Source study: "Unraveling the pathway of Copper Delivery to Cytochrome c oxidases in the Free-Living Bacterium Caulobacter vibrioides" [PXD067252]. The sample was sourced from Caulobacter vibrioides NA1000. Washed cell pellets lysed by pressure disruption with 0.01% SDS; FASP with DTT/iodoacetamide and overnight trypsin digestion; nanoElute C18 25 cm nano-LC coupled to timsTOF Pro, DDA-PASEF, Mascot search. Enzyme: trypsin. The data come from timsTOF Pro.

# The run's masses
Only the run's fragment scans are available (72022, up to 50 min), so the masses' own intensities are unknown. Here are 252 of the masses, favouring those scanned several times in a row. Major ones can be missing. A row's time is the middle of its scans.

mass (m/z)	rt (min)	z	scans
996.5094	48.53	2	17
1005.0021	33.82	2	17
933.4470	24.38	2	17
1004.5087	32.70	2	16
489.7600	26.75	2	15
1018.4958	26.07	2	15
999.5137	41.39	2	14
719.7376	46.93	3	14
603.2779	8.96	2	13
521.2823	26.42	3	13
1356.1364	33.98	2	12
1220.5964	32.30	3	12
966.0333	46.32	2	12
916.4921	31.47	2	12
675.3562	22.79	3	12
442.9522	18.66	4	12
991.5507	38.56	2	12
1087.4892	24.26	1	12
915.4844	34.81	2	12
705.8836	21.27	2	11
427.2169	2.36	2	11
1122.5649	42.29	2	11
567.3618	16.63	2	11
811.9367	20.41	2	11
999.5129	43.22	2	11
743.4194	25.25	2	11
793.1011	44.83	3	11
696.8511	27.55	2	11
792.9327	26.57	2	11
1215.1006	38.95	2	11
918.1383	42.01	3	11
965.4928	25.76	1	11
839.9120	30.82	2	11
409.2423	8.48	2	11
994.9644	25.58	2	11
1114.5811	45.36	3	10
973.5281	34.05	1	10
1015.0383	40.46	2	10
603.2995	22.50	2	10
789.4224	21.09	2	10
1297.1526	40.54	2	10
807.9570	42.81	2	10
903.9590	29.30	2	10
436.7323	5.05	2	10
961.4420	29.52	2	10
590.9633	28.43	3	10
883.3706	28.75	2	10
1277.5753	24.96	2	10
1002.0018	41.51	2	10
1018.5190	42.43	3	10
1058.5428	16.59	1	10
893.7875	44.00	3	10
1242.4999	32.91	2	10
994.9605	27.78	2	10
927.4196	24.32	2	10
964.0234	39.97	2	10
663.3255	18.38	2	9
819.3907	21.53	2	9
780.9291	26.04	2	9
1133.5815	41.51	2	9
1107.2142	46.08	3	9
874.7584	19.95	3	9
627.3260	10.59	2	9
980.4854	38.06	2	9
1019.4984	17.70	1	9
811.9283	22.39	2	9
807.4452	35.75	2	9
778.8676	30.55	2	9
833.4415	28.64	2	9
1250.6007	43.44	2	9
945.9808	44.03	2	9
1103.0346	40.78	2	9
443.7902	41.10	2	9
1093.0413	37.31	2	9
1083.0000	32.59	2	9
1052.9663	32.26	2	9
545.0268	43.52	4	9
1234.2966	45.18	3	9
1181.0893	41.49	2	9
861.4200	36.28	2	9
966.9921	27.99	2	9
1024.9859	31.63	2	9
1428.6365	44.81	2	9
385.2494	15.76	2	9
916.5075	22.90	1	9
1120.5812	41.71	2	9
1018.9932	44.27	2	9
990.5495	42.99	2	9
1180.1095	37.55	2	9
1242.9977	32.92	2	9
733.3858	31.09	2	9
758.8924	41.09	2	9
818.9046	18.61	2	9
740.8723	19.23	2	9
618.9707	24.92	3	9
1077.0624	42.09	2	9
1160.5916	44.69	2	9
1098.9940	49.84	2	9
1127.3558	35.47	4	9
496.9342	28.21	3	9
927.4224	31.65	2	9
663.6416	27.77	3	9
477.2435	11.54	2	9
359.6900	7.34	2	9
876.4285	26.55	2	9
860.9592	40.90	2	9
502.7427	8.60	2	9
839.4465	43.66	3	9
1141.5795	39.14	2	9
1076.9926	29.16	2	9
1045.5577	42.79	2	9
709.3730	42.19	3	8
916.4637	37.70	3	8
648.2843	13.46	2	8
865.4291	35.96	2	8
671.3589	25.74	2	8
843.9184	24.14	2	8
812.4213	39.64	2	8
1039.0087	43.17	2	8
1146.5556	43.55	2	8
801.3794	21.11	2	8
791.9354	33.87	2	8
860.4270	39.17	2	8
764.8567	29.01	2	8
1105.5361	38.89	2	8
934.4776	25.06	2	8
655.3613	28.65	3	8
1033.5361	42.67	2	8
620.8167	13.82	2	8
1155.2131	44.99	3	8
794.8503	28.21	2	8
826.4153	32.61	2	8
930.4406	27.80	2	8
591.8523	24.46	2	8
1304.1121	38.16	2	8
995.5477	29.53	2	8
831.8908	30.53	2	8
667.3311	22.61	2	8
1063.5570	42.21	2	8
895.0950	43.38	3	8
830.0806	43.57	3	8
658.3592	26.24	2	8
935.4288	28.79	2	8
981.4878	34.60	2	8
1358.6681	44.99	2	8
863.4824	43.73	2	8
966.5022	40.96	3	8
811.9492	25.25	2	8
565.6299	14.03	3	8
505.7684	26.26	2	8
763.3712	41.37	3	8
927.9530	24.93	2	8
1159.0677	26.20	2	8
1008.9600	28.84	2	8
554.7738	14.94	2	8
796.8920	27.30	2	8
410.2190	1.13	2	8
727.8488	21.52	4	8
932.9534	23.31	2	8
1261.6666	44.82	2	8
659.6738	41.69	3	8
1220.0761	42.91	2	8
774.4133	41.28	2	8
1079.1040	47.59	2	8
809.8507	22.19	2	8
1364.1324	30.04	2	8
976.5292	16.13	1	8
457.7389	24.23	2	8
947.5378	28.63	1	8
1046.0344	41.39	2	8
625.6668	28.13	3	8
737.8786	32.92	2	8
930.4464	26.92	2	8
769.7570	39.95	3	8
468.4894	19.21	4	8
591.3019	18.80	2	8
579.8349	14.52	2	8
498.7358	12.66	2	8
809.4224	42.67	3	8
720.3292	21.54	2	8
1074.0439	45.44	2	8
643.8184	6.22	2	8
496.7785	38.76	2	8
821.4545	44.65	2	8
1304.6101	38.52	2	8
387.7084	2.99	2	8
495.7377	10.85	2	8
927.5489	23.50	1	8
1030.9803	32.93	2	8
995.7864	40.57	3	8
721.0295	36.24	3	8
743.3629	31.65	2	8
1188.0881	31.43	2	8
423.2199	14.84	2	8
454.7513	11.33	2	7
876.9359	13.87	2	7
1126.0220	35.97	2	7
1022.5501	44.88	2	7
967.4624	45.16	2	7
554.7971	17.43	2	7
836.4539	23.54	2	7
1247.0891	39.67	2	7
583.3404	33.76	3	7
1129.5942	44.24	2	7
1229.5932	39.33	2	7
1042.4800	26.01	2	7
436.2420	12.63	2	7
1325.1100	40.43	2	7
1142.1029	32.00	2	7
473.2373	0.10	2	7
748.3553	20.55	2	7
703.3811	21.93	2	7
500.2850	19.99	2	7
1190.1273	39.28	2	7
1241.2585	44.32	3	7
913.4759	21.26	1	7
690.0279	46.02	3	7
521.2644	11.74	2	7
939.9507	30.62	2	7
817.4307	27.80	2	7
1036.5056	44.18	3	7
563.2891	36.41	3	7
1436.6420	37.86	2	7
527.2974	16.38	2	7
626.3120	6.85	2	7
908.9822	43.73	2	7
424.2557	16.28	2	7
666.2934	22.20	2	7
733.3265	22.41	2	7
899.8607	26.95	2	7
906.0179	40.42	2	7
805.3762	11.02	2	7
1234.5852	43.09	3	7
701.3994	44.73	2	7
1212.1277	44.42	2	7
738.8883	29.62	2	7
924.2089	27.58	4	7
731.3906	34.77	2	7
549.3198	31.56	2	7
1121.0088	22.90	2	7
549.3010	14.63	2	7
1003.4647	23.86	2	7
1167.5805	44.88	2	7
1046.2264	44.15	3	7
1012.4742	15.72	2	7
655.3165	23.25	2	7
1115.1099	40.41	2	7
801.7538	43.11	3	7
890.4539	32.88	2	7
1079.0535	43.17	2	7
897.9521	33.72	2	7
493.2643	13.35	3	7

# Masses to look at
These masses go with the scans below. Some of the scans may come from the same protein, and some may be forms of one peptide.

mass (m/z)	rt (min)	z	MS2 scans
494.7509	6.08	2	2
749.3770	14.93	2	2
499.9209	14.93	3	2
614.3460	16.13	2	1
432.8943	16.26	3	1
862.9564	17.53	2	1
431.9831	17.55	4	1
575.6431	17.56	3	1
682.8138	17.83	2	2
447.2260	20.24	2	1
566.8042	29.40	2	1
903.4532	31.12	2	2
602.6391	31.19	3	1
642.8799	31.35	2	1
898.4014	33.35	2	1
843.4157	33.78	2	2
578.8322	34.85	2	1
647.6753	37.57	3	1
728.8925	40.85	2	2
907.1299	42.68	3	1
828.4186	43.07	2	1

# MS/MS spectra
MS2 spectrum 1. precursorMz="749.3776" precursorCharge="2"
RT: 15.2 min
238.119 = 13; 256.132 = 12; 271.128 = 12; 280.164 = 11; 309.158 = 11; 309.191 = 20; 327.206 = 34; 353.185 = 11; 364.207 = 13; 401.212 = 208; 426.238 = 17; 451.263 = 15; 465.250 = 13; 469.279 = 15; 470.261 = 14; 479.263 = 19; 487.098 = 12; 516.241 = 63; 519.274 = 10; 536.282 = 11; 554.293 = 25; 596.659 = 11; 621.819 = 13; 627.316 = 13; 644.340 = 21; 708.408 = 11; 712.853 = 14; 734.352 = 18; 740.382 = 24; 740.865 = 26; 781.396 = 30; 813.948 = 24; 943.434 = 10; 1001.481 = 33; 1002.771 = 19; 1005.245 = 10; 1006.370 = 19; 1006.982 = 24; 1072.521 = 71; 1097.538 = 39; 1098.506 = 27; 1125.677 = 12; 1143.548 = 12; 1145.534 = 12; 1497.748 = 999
Match: GPTVAAGYHKDPER
Probability correct: 99%
Fragment assignments: [(401.212, "y3"), (516.241, "y4"), (644.340, "y5"), (781.396, "y6"), (1001.481, "y8"), (1072.521, "y9"), (1143.548, "y10"), (621.819, "y11 2+"), (256.132, "b3"), (426.238, "b5"), (554.293, "b7"), (1097.538, "b11"), (627.316, "y5-NH3"), (238.119, "b3-H2O"), (479.263, "b6-H2O"), (536.282, "b7-H2O"), (740.382, "parent-H2O 2+"), (740.865, "parent-NH3 2+"), (1497.748, "parent")]

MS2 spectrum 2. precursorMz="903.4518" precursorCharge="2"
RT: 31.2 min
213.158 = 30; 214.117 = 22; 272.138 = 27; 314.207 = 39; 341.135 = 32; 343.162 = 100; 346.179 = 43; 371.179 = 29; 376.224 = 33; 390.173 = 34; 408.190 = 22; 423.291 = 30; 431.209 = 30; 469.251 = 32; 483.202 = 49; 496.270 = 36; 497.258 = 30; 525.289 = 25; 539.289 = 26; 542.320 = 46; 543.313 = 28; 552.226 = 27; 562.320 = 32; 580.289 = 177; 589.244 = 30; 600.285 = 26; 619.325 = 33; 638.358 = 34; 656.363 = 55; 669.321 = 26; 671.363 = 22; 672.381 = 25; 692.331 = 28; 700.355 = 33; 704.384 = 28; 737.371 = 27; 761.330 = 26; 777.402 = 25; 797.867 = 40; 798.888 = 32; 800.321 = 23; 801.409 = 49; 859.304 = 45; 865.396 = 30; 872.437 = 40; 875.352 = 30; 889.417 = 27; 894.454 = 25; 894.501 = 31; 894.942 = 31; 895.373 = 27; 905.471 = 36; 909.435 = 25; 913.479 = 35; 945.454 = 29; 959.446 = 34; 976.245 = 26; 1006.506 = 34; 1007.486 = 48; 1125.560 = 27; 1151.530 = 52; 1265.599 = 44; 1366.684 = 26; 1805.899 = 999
Match: LVTIDEEPLDTPHNGR
Probability correct: 90%
Fragment assignments: [(346.179, "y3"), (580.289, "y5"), (1006.506, "y9"), (213.158, "b2"), (314.207, "b3"), (542.320, "b5"), (671.363, "b6"), (1125.560, "b10"), (894.454, "parent-H2O 2+"), (894.942, "parent-NH3 2+"), (1805.899, "parent")]

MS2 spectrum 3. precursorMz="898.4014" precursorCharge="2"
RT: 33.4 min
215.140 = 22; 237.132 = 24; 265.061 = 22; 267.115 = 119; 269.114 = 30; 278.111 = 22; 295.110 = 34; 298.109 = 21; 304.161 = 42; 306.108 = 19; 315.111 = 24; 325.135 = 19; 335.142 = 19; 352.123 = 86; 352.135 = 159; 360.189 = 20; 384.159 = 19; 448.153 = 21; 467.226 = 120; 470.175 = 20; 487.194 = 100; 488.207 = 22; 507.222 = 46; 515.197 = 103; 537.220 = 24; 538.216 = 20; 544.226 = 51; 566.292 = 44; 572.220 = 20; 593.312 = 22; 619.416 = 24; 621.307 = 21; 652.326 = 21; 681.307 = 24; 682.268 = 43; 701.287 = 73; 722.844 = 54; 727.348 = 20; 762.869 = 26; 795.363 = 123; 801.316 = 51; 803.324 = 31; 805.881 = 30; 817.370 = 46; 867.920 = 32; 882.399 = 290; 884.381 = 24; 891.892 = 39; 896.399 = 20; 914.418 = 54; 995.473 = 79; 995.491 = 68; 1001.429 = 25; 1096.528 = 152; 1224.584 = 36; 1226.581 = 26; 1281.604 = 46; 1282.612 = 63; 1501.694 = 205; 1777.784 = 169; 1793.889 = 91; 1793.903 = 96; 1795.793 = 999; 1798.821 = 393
Match: YMGYGGATLSNDVYER
Probability correct: 99%
Fragment assignments: [(304.161, "y2"), (467.226, "y3"), (566.292, "y4"), (681.307, "y5"), (795.363, "y6"), (882.399, "y7"), (995.473, "y8"), (1096.528, "y9"), (1224.584, "y11"), (1281.604, "y12"), (722.844, "y13 2+"), (1501.694, "y14"), (295.110, "b2"), (352.135, "b3"), (515.197, "b4"), (572.220, "b5"), (801.316, "b8"), (914.418, "b9"), (1001.429, "b10"), (682.268, "b7-H2O"), (896.399, "b9-H2O"), (267.115, "a2"), (544.226, "a5"), (1795.793, "parent"), (278.111, "internal GYG"), (1282.612, "y12 iso1")]

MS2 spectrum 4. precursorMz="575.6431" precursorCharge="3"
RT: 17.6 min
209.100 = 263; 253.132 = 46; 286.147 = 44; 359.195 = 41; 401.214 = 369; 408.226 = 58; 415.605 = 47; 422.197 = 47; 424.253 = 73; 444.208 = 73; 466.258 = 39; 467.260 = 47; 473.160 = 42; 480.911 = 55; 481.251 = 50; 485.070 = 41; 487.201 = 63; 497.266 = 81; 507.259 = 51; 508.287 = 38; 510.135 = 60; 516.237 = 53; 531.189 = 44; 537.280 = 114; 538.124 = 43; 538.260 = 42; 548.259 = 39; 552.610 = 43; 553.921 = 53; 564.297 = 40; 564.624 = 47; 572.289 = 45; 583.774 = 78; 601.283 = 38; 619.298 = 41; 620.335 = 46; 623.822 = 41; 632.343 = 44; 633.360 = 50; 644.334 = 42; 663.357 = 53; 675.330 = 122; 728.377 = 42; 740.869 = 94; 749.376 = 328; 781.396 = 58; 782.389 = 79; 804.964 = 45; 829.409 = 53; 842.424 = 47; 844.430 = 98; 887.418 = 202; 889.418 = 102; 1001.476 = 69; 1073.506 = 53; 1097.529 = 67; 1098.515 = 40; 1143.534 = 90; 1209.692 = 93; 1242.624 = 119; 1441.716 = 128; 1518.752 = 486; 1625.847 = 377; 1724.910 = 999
Relative to scan 1, this peptide measures about 227.17 Da heavier. Shared peaks include that scan's y3, y4, y5, y6, y8 and y10.
Match: VKGPTVAAGYHKDPER
Probability correct: 99%
Fragment assignments: [(401.214, "y3"), (516.237, "y4"), (644.334, "y5"), (781.396, "y6"), (1001.476, "y8"), (1143.534, "y10"), (572.289, "y10 2+"), (1242.624, "y11"), (480.911, "y13 3+"), (749.376, "y14 2+"), (1625.847, "y15"), (1209.692, "b12"), (286.147, "y2-H2O"), (740.869, "y14-NH3 2+"), (466.258, "b5-NH3"), (1724.910, "parent")]

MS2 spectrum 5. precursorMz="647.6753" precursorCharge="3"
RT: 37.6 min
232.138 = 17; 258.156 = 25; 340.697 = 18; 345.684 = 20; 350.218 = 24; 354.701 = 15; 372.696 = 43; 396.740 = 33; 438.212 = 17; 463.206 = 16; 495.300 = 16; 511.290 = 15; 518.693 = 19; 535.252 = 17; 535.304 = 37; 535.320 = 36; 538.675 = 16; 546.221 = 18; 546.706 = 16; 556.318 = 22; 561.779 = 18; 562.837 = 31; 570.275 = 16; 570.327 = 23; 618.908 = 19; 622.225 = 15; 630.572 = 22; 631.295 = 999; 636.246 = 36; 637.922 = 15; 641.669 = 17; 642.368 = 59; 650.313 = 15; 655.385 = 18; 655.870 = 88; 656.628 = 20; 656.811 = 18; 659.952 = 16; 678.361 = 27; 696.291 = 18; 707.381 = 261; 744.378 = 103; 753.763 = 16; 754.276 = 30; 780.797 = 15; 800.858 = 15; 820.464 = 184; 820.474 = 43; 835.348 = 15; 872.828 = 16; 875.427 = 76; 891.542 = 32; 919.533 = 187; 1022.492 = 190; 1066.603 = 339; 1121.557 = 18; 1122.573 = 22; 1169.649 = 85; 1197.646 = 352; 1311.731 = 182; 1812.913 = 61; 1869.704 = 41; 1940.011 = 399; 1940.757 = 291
Match: KLEQAHLVFMLPAC(+57.02)GAR
Probability correct: 99%
Fragment assignments: [(463.206, "y4"), (631.295, "y6"), (744.378, "y7"), (372.696, "y7 2+"), (875.427, "y8"), (438.212, "y8 2+"), (1022.492, "y9"), (1121.557, "y10"), (1812.913, "y16"), (570.327, "b5"), (707.381, "b6"), (820.464, "b7"), (919.533, "b8"), (1066.603, "b9"), (1197.646, "b10"), (655.870, "b11 2+"), (345.684, "b6-NH3 2+"), (891.542, "a8"), (1169.649, "a10"), (641.669, "parent-H2O 3+"), (350.218, "internal HLV")]

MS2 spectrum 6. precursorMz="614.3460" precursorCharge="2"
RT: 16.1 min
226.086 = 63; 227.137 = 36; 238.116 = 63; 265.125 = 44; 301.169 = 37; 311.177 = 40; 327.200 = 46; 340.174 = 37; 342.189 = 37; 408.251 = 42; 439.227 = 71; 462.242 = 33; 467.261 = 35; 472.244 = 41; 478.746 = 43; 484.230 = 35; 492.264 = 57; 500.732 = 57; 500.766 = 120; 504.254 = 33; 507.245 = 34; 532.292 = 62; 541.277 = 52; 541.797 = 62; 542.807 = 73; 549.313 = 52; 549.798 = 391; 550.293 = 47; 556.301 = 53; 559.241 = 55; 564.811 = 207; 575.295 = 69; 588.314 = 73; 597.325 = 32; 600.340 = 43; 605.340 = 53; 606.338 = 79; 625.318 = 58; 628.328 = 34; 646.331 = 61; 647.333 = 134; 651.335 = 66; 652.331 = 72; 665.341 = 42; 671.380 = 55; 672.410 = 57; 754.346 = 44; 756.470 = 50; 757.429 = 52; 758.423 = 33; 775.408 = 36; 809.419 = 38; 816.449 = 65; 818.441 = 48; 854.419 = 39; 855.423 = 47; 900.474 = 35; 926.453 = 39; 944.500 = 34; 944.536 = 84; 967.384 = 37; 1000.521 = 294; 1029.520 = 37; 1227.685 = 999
Match: VKGPTVAAGYHK
Probability correct: 99%
Fragment assignments: [(504.254, "y4"), (575.295, "y5"), (646.331, "y6"), (472.244, "y9 2+"), (1000.521, "y10"), (500.766, "y10 2+"), (564.811, "y11 2+"), (327.200, "b7 2+"), (944.536, "b10"), (556.301, "y11-NH3 2+"), (532.292, "b11-H2O 2+"), (605.340, "parent-H2O 2+"), (1227.685, "parent")]

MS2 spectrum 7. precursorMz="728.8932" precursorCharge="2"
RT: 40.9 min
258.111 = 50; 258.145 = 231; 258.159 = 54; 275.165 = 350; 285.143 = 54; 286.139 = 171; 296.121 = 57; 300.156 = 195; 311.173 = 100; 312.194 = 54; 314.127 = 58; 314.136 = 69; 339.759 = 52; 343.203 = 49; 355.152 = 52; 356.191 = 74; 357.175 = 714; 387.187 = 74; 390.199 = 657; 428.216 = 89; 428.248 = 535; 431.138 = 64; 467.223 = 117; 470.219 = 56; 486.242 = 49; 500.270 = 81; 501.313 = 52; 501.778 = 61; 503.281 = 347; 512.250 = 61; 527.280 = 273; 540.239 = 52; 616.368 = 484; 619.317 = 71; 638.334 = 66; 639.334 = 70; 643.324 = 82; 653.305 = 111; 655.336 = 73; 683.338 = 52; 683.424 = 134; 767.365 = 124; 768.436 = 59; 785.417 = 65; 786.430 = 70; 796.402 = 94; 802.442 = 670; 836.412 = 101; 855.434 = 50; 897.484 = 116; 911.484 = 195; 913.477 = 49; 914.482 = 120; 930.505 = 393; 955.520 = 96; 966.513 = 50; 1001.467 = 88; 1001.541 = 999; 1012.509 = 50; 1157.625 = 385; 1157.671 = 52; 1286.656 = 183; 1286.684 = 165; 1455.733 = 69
Match: AVEGVAQWLIDQK
Probability correct: 99%
Fragment assignments: [(390.199, "y3"), (503.281, "y4"), (616.368, "y5"), (802.442, "y6"), (930.505, "y7"), (1001.541, "y8"), (1157.625, "y10"), (1286.684, "y11"), (300.156, "b3"), (357.175, "b4"), (527.280, "b6"), (655.336, "b7"), (258.145, "y2-NH3"), (785.417, "y6-NH3"), (913.477, "y7-NH3"), (286.139, "internal VEG"), (356.191, "internal GVAQ")]

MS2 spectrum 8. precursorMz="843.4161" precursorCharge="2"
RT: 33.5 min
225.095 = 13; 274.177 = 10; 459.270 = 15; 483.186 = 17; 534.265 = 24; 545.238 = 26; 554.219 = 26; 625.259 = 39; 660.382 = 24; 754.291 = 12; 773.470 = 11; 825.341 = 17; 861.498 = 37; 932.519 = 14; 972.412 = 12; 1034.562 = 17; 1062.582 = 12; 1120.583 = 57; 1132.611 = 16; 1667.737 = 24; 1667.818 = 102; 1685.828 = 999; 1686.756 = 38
Match: HSEEAAEAFQQAVLR
Probability correct: 90%
Fragment assignments: [(861.498, "y7"), (932.519, "y8"), (1132.611, "y10"), (225.095, "b2"), (483.186, "b4"), (554.219, "b5"), (625.259, "b6"), (754.291, "b7"), (825.341, "b8"), (972.412, "b9"), (1685.828, "parent")]

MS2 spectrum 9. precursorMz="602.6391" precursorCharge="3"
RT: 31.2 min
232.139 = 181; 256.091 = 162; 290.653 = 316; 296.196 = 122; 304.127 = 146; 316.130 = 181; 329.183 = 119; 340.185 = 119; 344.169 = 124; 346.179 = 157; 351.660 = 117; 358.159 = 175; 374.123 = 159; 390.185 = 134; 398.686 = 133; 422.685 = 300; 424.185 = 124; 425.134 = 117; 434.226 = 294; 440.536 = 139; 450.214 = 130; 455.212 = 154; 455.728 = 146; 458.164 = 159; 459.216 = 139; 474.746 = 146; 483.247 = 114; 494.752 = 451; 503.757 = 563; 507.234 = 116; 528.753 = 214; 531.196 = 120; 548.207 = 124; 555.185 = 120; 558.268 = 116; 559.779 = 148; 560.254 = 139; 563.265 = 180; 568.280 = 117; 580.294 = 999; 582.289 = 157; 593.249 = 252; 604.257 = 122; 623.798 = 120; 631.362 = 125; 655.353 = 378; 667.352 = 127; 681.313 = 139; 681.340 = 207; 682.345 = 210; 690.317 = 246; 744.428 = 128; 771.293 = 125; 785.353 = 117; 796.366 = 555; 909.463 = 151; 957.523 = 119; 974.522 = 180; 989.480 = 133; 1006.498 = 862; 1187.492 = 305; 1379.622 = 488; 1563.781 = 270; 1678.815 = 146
The same neutral mass as scan 2, at another charge and at about the same time. The peaks in common include scan 2's y3, y5 and y9.
Match: LVTIDEEPLDTPHNGR
Probability correct: 99%
Fragment assignments: [(232.139, "y2"), (346.179, "y3"), (483.247, "y4"), (580.294, "y5"), (290.653, "y5 2+"), (681.340, "y6"), (796.366, "y7"), (398.686, "y7 2+"), (909.463, "y8"), (1006.498, "y9"), (503.757, "y9 2+"), (568.280, "y10 2+"), (1379.622, "y12"), (690.317, "y12 2+"), (563.265, "y5-NH3"), (989.480, "y9-NH3"), (494.752, "y9-H2O 2+"), (623.798, "y11-H2O 2+"), (681.313, "y12-H2O 2+"), (296.196, "b3-H2O"), (340.185, "internal EPL"), (358.159, "internal IDE"), (374.123, "internal DEE"), (455.212, "internal EPLD")]

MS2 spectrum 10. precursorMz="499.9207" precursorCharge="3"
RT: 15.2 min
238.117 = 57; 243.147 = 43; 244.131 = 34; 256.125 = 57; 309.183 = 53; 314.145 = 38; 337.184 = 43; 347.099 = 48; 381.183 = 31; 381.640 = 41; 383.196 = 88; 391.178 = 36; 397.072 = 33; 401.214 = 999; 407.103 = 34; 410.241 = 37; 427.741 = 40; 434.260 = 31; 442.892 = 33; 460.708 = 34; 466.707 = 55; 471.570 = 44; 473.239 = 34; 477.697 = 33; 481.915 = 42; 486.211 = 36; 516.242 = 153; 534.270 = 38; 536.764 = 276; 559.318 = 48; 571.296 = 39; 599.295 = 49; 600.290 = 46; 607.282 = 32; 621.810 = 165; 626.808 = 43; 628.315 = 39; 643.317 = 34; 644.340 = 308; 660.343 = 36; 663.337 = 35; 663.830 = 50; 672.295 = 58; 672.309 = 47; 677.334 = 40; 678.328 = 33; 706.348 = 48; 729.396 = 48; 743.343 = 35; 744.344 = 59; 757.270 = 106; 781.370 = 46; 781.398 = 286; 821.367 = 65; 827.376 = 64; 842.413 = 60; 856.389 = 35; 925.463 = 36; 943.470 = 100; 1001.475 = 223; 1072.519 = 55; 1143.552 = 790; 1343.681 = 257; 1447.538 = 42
Same neutral mass as scan 1, in a different charge state and at about the same time. The peaks in common include that scan's y3, y4, y5, y6, y8, y9, y10 and y11 2+.
Match: GPTVAAGYHKDPER
Probability correct: 99%
Fragment assignments: [(401.214, "y3"), (516.242, "y4"), (644.340, "y5"), (781.398, "y6"), (1001.475, "y8"), (1072.519, "y9"), (536.764, "y9 2+"), (1143.552, "y10"), (621.810, "y11 2+"), (1343.681, "y12"), (256.125, "b3"), (663.337, "y12-H2O 2+"), (663.830, "y12-NH3 2+"), (238.117, "b3-H2O"), (337.184, "b4-H2O"), (244.131, "internal KD")]

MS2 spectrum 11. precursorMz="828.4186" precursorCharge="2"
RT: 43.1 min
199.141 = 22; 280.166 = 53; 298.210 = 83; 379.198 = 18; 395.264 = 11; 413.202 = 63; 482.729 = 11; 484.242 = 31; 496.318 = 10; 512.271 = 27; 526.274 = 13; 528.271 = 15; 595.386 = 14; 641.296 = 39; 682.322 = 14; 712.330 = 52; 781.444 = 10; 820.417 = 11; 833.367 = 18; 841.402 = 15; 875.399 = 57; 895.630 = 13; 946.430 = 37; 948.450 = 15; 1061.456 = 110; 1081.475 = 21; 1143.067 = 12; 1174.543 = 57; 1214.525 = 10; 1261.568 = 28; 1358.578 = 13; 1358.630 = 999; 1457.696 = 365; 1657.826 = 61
Match: VVVPSLDAYADFTMK
Probability correct: 99%
Fragment assignments: [(379.198, "y3"), (526.274, "y4"), (641.296, "y5"), (712.330, "y6"), (875.399, "y7"), (946.430, "y8"), (1061.456, "y9"), (1174.543, "y10"), (1261.568, "y11"), (1358.630, "y12"), (1457.696, "y13"), (199.141, "b2"), (298.210, "b3"), (395.264, "b4"), (595.386, "b6"), (781.444, "b8"), (413.202, "internal PSLD"), (484.242, "internal PSLDA")]

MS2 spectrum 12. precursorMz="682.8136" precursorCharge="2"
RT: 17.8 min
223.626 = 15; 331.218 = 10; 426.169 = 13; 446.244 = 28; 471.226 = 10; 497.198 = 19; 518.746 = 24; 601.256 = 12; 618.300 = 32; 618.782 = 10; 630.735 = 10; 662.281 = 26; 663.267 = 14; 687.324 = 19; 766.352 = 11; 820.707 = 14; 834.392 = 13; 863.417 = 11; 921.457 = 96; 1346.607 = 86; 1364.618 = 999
Match: EQADAFAADDRR
Probability correct: 99%
Fragment assignments: [(331.218, "y2"), (446.244, "y3"), (921.457, "y8"), (518.746, "y9 2+"), (618.300, "y11 2+"), (662.281, "b6"), (426.169, "b4-H2O"), (497.198, "b5-H2O"), (1364.618, "parent")]

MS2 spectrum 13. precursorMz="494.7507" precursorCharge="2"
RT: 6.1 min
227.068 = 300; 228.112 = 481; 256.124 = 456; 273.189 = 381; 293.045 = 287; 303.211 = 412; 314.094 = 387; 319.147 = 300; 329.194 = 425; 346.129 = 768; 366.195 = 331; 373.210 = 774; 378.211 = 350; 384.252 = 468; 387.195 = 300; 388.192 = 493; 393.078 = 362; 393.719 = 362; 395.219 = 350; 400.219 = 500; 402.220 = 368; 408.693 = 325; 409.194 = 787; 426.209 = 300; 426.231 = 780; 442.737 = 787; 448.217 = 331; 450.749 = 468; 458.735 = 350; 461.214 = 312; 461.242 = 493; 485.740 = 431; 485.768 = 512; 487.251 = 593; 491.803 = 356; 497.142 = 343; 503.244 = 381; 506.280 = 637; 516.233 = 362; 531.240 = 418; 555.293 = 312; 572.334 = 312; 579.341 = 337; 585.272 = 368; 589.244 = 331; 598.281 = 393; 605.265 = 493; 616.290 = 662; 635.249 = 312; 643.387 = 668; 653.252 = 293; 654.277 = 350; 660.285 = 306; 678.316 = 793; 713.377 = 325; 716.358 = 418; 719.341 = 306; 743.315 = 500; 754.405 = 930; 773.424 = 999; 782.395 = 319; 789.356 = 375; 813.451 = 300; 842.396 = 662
Match: SEEAKAPEK
Probability correct: 95%
Fragment assignments: [(373.210, "y3"), (572.334, "y5"), (643.387, "y6"), (346.129, "b3"), (616.290, "b6"), (842.396, "b8"), (426.231, "y4-H2O"), (754.405, "y7-H2O"), (598.281, "b6-H2O"), (485.740, "parent-H2O 2+"), (400.219, "internal EAKA")]

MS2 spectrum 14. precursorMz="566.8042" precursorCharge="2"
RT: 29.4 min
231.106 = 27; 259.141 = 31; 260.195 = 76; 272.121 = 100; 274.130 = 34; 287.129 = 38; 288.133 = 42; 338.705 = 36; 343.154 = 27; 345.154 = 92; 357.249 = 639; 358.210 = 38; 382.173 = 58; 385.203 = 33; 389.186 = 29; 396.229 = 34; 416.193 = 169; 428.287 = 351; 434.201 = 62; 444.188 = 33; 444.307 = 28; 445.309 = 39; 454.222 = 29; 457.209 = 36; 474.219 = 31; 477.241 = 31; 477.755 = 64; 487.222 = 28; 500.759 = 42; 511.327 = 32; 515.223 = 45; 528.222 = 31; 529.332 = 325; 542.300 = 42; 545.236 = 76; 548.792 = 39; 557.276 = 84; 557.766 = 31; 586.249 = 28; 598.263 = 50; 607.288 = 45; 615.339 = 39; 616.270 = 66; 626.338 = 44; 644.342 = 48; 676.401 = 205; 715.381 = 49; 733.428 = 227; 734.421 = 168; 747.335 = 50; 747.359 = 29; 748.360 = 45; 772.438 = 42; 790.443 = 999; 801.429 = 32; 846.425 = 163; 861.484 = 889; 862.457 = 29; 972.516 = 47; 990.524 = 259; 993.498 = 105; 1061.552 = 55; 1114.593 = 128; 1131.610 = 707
Match: AAEAGGFTAPLK
Probability correct: 99%
Fragment assignments: [(260.195, "y2"), (357.249, "y3"), (428.287, "y4"), (529.332, "y5"), (676.401, "y6"), (338.705, "y6 2+"), (733.428, "y7"), (790.443, "y8"), (861.484, "y9"), (990.524, "y10"), (1061.552, "y11"), (272.121, "b3"), (457.209, "b6"), (511.327, "y5-H2O"), (358.210, "y7-H2O 2+"), (772.438, "y8-H2O"), (972.516, "y10-H2O"), (382.173, "b5-H2O")]

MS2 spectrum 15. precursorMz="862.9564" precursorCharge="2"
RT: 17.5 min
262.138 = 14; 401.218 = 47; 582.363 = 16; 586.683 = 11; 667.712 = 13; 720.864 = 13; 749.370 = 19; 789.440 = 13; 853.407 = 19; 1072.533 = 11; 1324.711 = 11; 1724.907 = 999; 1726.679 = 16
Relative to scan 1, the neutral mass is about 227.16 Da heavier. Shared peaks include that scan's y3 and y9. Shifted by that mass: that scan's b11 to 1324.711 (b13 here).
Match: VKGPTVAAGYHKDPER
Probability correct: 90%
Fragment assignments: [(401.218, "y3"), (1072.533, "y9"), (720.864, "y13 2+"), (749.370, "y14 2+"), (582.363, "b6"), (1324.711, "b13"), (1724.907, "parent")]

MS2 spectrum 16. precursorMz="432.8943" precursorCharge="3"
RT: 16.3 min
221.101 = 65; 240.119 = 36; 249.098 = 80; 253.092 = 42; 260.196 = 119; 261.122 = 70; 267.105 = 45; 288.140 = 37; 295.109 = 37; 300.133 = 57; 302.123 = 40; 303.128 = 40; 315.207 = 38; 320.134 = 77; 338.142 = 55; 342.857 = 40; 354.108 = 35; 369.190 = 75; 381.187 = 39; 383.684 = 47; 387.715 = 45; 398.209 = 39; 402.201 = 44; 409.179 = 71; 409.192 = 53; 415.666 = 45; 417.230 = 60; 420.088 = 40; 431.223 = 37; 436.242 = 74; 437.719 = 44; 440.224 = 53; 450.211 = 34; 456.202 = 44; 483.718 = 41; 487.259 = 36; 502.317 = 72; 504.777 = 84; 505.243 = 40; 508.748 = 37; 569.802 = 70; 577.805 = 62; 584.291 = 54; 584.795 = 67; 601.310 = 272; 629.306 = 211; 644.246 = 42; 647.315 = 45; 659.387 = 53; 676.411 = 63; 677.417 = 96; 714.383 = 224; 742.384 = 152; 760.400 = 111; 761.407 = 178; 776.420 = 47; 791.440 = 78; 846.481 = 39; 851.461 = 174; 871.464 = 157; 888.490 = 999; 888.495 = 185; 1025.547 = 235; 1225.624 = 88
Match: AAEHPDRPYLK
Probability correct: 99%
Fragment assignments: [(260.196, "y2"), (676.411, "y5"), (791.440, "y6"), (888.495, "y7"), (1025.547, "y8"), (577.805, "y9 2+"), (1225.624, "y10"), (409.179, "b4"), (437.719, "b8 2+"), (659.387, "y5-NH3"), (387.715, "y6-NH3 2+"), (871.464, "y7-NH3"), (436.242, "y7-NH3 2+"), (381.187, "a4"), (320.134, "internal AEH-H2O"), (338.142, "internal AEH"), (629.306, "internal PDRPY"), (742.384, "internal PDRPYL")]

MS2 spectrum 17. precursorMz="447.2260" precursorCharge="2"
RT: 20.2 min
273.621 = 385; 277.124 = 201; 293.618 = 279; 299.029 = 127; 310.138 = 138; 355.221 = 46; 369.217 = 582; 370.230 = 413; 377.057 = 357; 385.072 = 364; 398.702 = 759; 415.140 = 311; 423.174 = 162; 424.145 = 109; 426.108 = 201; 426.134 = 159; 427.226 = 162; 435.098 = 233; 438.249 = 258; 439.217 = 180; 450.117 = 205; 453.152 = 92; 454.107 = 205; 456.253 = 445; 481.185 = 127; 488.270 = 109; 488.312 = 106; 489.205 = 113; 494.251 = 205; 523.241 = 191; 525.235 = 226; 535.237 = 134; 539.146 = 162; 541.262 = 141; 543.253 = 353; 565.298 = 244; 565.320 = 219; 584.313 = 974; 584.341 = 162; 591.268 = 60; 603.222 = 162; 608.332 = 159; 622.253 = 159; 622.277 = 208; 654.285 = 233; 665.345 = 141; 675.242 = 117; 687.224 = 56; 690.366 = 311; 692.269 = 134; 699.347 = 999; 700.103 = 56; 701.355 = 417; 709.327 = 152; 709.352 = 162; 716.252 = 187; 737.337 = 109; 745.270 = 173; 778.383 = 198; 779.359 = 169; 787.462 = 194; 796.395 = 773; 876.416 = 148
Match: PPDGASPPR
Probability correct: 99%
Fragment assignments: [(369.217, "y3"), (456.253, "y4"), (584.313, "y6"), (699.347, "y7"), (796.395, "y8"), (398.702, "y8 2+"), (310.138, "b3"), (525.235, "b6"), (622.277, "b7"), (438.249, "y4-H2O"), (778.383, "y8-H2O"), (779.359, "y8-NH3")]

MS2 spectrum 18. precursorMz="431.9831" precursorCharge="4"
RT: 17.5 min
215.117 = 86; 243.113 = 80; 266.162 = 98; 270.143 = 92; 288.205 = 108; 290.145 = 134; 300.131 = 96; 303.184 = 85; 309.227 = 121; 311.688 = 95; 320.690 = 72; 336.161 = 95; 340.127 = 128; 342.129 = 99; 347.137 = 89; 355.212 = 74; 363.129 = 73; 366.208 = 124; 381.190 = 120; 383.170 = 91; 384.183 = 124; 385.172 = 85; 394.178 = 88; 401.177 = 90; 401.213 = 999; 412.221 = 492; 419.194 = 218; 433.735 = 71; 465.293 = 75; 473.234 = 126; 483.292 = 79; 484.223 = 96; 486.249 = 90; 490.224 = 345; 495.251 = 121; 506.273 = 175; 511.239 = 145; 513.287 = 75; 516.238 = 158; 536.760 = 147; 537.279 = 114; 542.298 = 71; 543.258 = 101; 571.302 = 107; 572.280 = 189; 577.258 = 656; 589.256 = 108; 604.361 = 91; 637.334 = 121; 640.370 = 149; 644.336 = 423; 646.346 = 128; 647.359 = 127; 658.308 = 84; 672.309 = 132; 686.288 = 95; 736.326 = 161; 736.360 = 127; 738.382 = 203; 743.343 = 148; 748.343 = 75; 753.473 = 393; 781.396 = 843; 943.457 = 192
Same neutral mass as scan 4, in a different charge state and at about the same time. Shared peaks include that scan's y3, y4, y5, y6 and y10 2+.
Match: VKGPTVAAGYHKDPER
Probability correct: 90%
Fragment assignments: [(401.213, "y3"), (516.238, "y4"), (644.336, "y5"), (781.396, "y6"), (536.760, "y9 2+"), (572.280, "y10 2+"), (483.292, "b5"), (384.183, "y3-NH3"), (342.129, "internal DPE"), (381.190, "internal HKD")]

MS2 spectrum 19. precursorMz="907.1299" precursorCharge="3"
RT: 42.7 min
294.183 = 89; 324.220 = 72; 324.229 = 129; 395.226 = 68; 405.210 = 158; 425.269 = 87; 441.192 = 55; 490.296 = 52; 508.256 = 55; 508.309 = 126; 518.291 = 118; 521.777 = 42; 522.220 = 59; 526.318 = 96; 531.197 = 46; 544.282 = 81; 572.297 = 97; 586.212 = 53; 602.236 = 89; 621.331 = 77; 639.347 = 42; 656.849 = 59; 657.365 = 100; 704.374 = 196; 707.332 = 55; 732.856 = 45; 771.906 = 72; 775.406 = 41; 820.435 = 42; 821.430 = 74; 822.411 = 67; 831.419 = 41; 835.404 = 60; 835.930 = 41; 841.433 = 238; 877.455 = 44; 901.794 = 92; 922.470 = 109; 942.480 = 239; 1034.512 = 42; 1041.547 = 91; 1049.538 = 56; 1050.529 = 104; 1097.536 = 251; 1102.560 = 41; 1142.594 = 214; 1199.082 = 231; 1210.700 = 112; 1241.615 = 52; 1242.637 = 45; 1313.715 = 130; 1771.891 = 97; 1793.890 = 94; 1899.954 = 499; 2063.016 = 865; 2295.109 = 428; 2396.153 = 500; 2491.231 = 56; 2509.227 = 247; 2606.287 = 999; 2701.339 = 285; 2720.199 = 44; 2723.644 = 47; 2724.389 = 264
Match: IPLTTMYGATETQGITVTHWITER
Probability correct: 99%
Fragment assignments: [(405.210, "y3"), (518.291, "y4"), (704.374, "y5"), (841.433, "y6"), (942.480, "y7"), (1041.547, "y8"), (1142.594, "y9"), (656.849, "y11 2+"), (835.930, "y14 2+"), (1771.891, "y15"), (1899.954, "y17"), (2063.016, "y18"), (1097.536, "y19 2+"), (2295.109, "y20"), (2396.153, "y21"), (2509.227, "y22"), (2606.287, "y23"), (324.229, "b3"), (425.269, "b4"), (526.318, "b5"), (657.365, "b6"), (820.435, "b7"), (877.455, "b8"), (1049.538, "b10"), (2491.231, "y22-H2O"), (508.309, "b5-H2O"), (639.347, "b6-H2O"), (544.282, "internal PLTTM")]

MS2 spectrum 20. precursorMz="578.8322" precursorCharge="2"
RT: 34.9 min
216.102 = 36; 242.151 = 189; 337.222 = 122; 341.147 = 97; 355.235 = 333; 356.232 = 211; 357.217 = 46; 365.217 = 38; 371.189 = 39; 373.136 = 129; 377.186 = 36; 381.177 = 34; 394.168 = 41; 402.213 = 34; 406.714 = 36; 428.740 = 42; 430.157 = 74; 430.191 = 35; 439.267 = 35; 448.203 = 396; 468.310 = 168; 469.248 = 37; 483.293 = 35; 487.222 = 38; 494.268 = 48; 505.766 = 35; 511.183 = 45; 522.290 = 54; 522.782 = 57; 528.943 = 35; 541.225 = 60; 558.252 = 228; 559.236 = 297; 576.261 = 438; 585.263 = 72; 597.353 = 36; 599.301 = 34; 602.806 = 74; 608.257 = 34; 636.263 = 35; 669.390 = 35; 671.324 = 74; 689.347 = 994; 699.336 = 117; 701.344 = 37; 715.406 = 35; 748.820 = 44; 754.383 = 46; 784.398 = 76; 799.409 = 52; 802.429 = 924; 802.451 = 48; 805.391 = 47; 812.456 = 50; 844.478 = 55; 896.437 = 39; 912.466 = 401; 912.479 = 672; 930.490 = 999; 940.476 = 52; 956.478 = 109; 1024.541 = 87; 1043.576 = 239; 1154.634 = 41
Match: ILQILQEDGK
Probability correct: 99%
Fragment assignments: [(448.203, "y4"), (576.261, "y5"), (689.347, "y6"), (802.429, "y7"), (930.490, "y8"), (1043.576, "y9"), (522.290, "y9 2+"), (355.235, "b3"), (430.191, "y4-H2O"), (558.252, "y5-H2O"), (559.236, "y5-NH3"), (912.479, "y8-H2O"), (337.222, "b3-H2O"), (242.151, "internal LQ"), (371.189, "internal LQE"), (373.136, "internal QED"), (430.157, "internal QEDG"), (483.293, "internal QILQ")]

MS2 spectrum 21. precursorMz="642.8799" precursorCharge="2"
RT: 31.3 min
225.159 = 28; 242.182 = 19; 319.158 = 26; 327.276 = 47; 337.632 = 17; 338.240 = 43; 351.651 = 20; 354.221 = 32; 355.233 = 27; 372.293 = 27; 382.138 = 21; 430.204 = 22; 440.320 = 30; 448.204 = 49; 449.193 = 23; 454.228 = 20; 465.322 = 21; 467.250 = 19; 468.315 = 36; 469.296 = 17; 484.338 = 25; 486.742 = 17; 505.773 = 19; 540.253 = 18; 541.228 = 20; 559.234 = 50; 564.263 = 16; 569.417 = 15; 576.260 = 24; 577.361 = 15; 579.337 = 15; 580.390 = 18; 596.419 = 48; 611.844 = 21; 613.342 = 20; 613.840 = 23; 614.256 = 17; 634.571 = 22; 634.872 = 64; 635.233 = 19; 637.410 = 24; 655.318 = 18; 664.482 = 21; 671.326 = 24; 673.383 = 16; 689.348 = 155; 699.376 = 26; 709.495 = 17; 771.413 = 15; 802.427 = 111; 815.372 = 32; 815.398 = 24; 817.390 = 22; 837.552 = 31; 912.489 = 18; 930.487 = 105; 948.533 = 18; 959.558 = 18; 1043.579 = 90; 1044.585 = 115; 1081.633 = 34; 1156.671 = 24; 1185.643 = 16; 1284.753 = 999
Compared with scan 20, the neutral mass is about 128.10 Da heavier. Shared peaks include scan 20's y4, y5, y6, y7, y8 and y9.
Match: KILQILQEDGK
Probability correct: 99%
Fragment assignments: [(319.158, "y3"), (448.204, "y4"), (576.260, "y5"), (689.348, "y6"), (802.427, "y7"), (930.487, "y8"), (1043.579, "y9"), (1156.671, "y10"), (242.182, "b2"), (596.419, "b5"), (709.495, "b6"), (837.552, "b7"), (1081.633, "b9"), (559.234, "y5-NH3"), (671.326, "y6-H2O"), (912.489, "y8-H2O"), (225.159, "b2-NH3"), (338.240, "b3-NH3"), (465.322, "b4-H2O"), (327.276, "a3"), (1284.753, "parent"), (355.233, "internal ILQ"), (468.315, "internal ILQI"), (1044.585, "y9 iso1")]

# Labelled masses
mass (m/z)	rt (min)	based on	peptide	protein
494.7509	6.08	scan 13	SEEAKAPEK	AmpG protein (A0A0H3C4J9)
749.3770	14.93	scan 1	GPTVAAGYHKDPER	Feruloyl-CoA synthetase (A0A0H3CBL8)
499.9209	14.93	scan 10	GPTVAAGYHKDPER	Feruloyl-CoA synthetase (A0A0H3CBL8)
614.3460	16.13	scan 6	VKGPTVAAGYHK	Feruloyl-CoA synthetase (A0A0H3CBL8)
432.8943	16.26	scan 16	AAEHPDRPYLK	Feruloyl-CoA synthetase (A0A0H3CBL8)
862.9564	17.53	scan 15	VKGPTVAAGYHKDPER	Feruloyl-CoA synthetase (A0A0H3CBL8)
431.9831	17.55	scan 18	VKGPTVAAGYHKDPER	Feruloyl-CoA synthetase (A0A0H3CBL8)
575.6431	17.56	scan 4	VKGPTVAAGYHKDPER	Feruloyl-CoA synthetase (A0A0H3CBL8)
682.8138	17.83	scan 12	EQADAFAADDRR	Sensory/regulatory protein RpfC (A0A0H3CBU6)
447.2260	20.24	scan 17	PPDGASPPR	Feruloyl-CoA synthetase (A0A0H3CBL8)
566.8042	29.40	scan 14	AAEAGGFTAPLK	AmpG protein (A0A0H3C4J9)
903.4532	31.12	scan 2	LVTIDEEPLDTPHNGR	Sensory/regulatory protein RpfC (A0A0H3CBU6)
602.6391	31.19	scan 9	LVTIDEEPLDTPHNGR	Sensory/regulatory protein RpfC (A0A0H3CBU6)
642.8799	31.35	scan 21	KILQILQEDGK	AsnC-family transcriptional regulator (A0A0H3C9J5)
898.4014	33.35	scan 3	YMGYGGATLSNDVYER	Feruloyl-CoA synthetase (A0A0H3CBL8)
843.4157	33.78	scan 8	HSEEAAEAFQQAVLR	AsnC-family transcriptional regulator (A0A0H3C9J5)
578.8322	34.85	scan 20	ILQILQEDGK	AsnC-family transcriptional regulator (A0A0H3C9J5)
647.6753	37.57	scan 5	KLEQAHLVFMLPAC(+57.02)GAR	Zinc protease (A0A0H3CBS2)
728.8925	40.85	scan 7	AVEGVAQWLIDQK	Feruloyl-CoA synthetase (A0A0H3CBL8)
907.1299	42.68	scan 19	IPLTTMYGATETQGITVTHWITER	Feruloyl-CoA synthetase (A0A0H3CBL8)
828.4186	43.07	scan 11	VVVPSLDAYADFTMK	AsnC-family transcriptional regulator (A0A0H3C9J5)

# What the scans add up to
- Scans 1, 3, 4, 6, 7, 10, 15, 16, 17, 18 and 19: 8 peptides of Feruloyl-CoA synthetase (CCNA_03446, A0A0H3CBL8). These scans cover residues 3-11, 61-71, 91-103, 352-367, 380-403 and 429-444 of its 621 residues.
- Scans 2, 9 and 12: 2 peptides of Sensory/regulatory protein RpfC (CCNA_02945, A0A0H3CBU6). These scans cover residues 194-205 and 212-227 of its 653 residues.
- Scans 8, 11, 20 and 21: 4 peptides of AsnC-family transcriptional regulator (CCNA_02618, A0A0H3C9J5). These scans cover residues 9-19, 76-90 and 110-124 of its 156 residues.
- Scans 13 and 14: 2 peptides of AmpG protein (CCNA_00136, A0A0H3C4J9). These scans cover residues 2-10 and 487-498 of its 559 residues.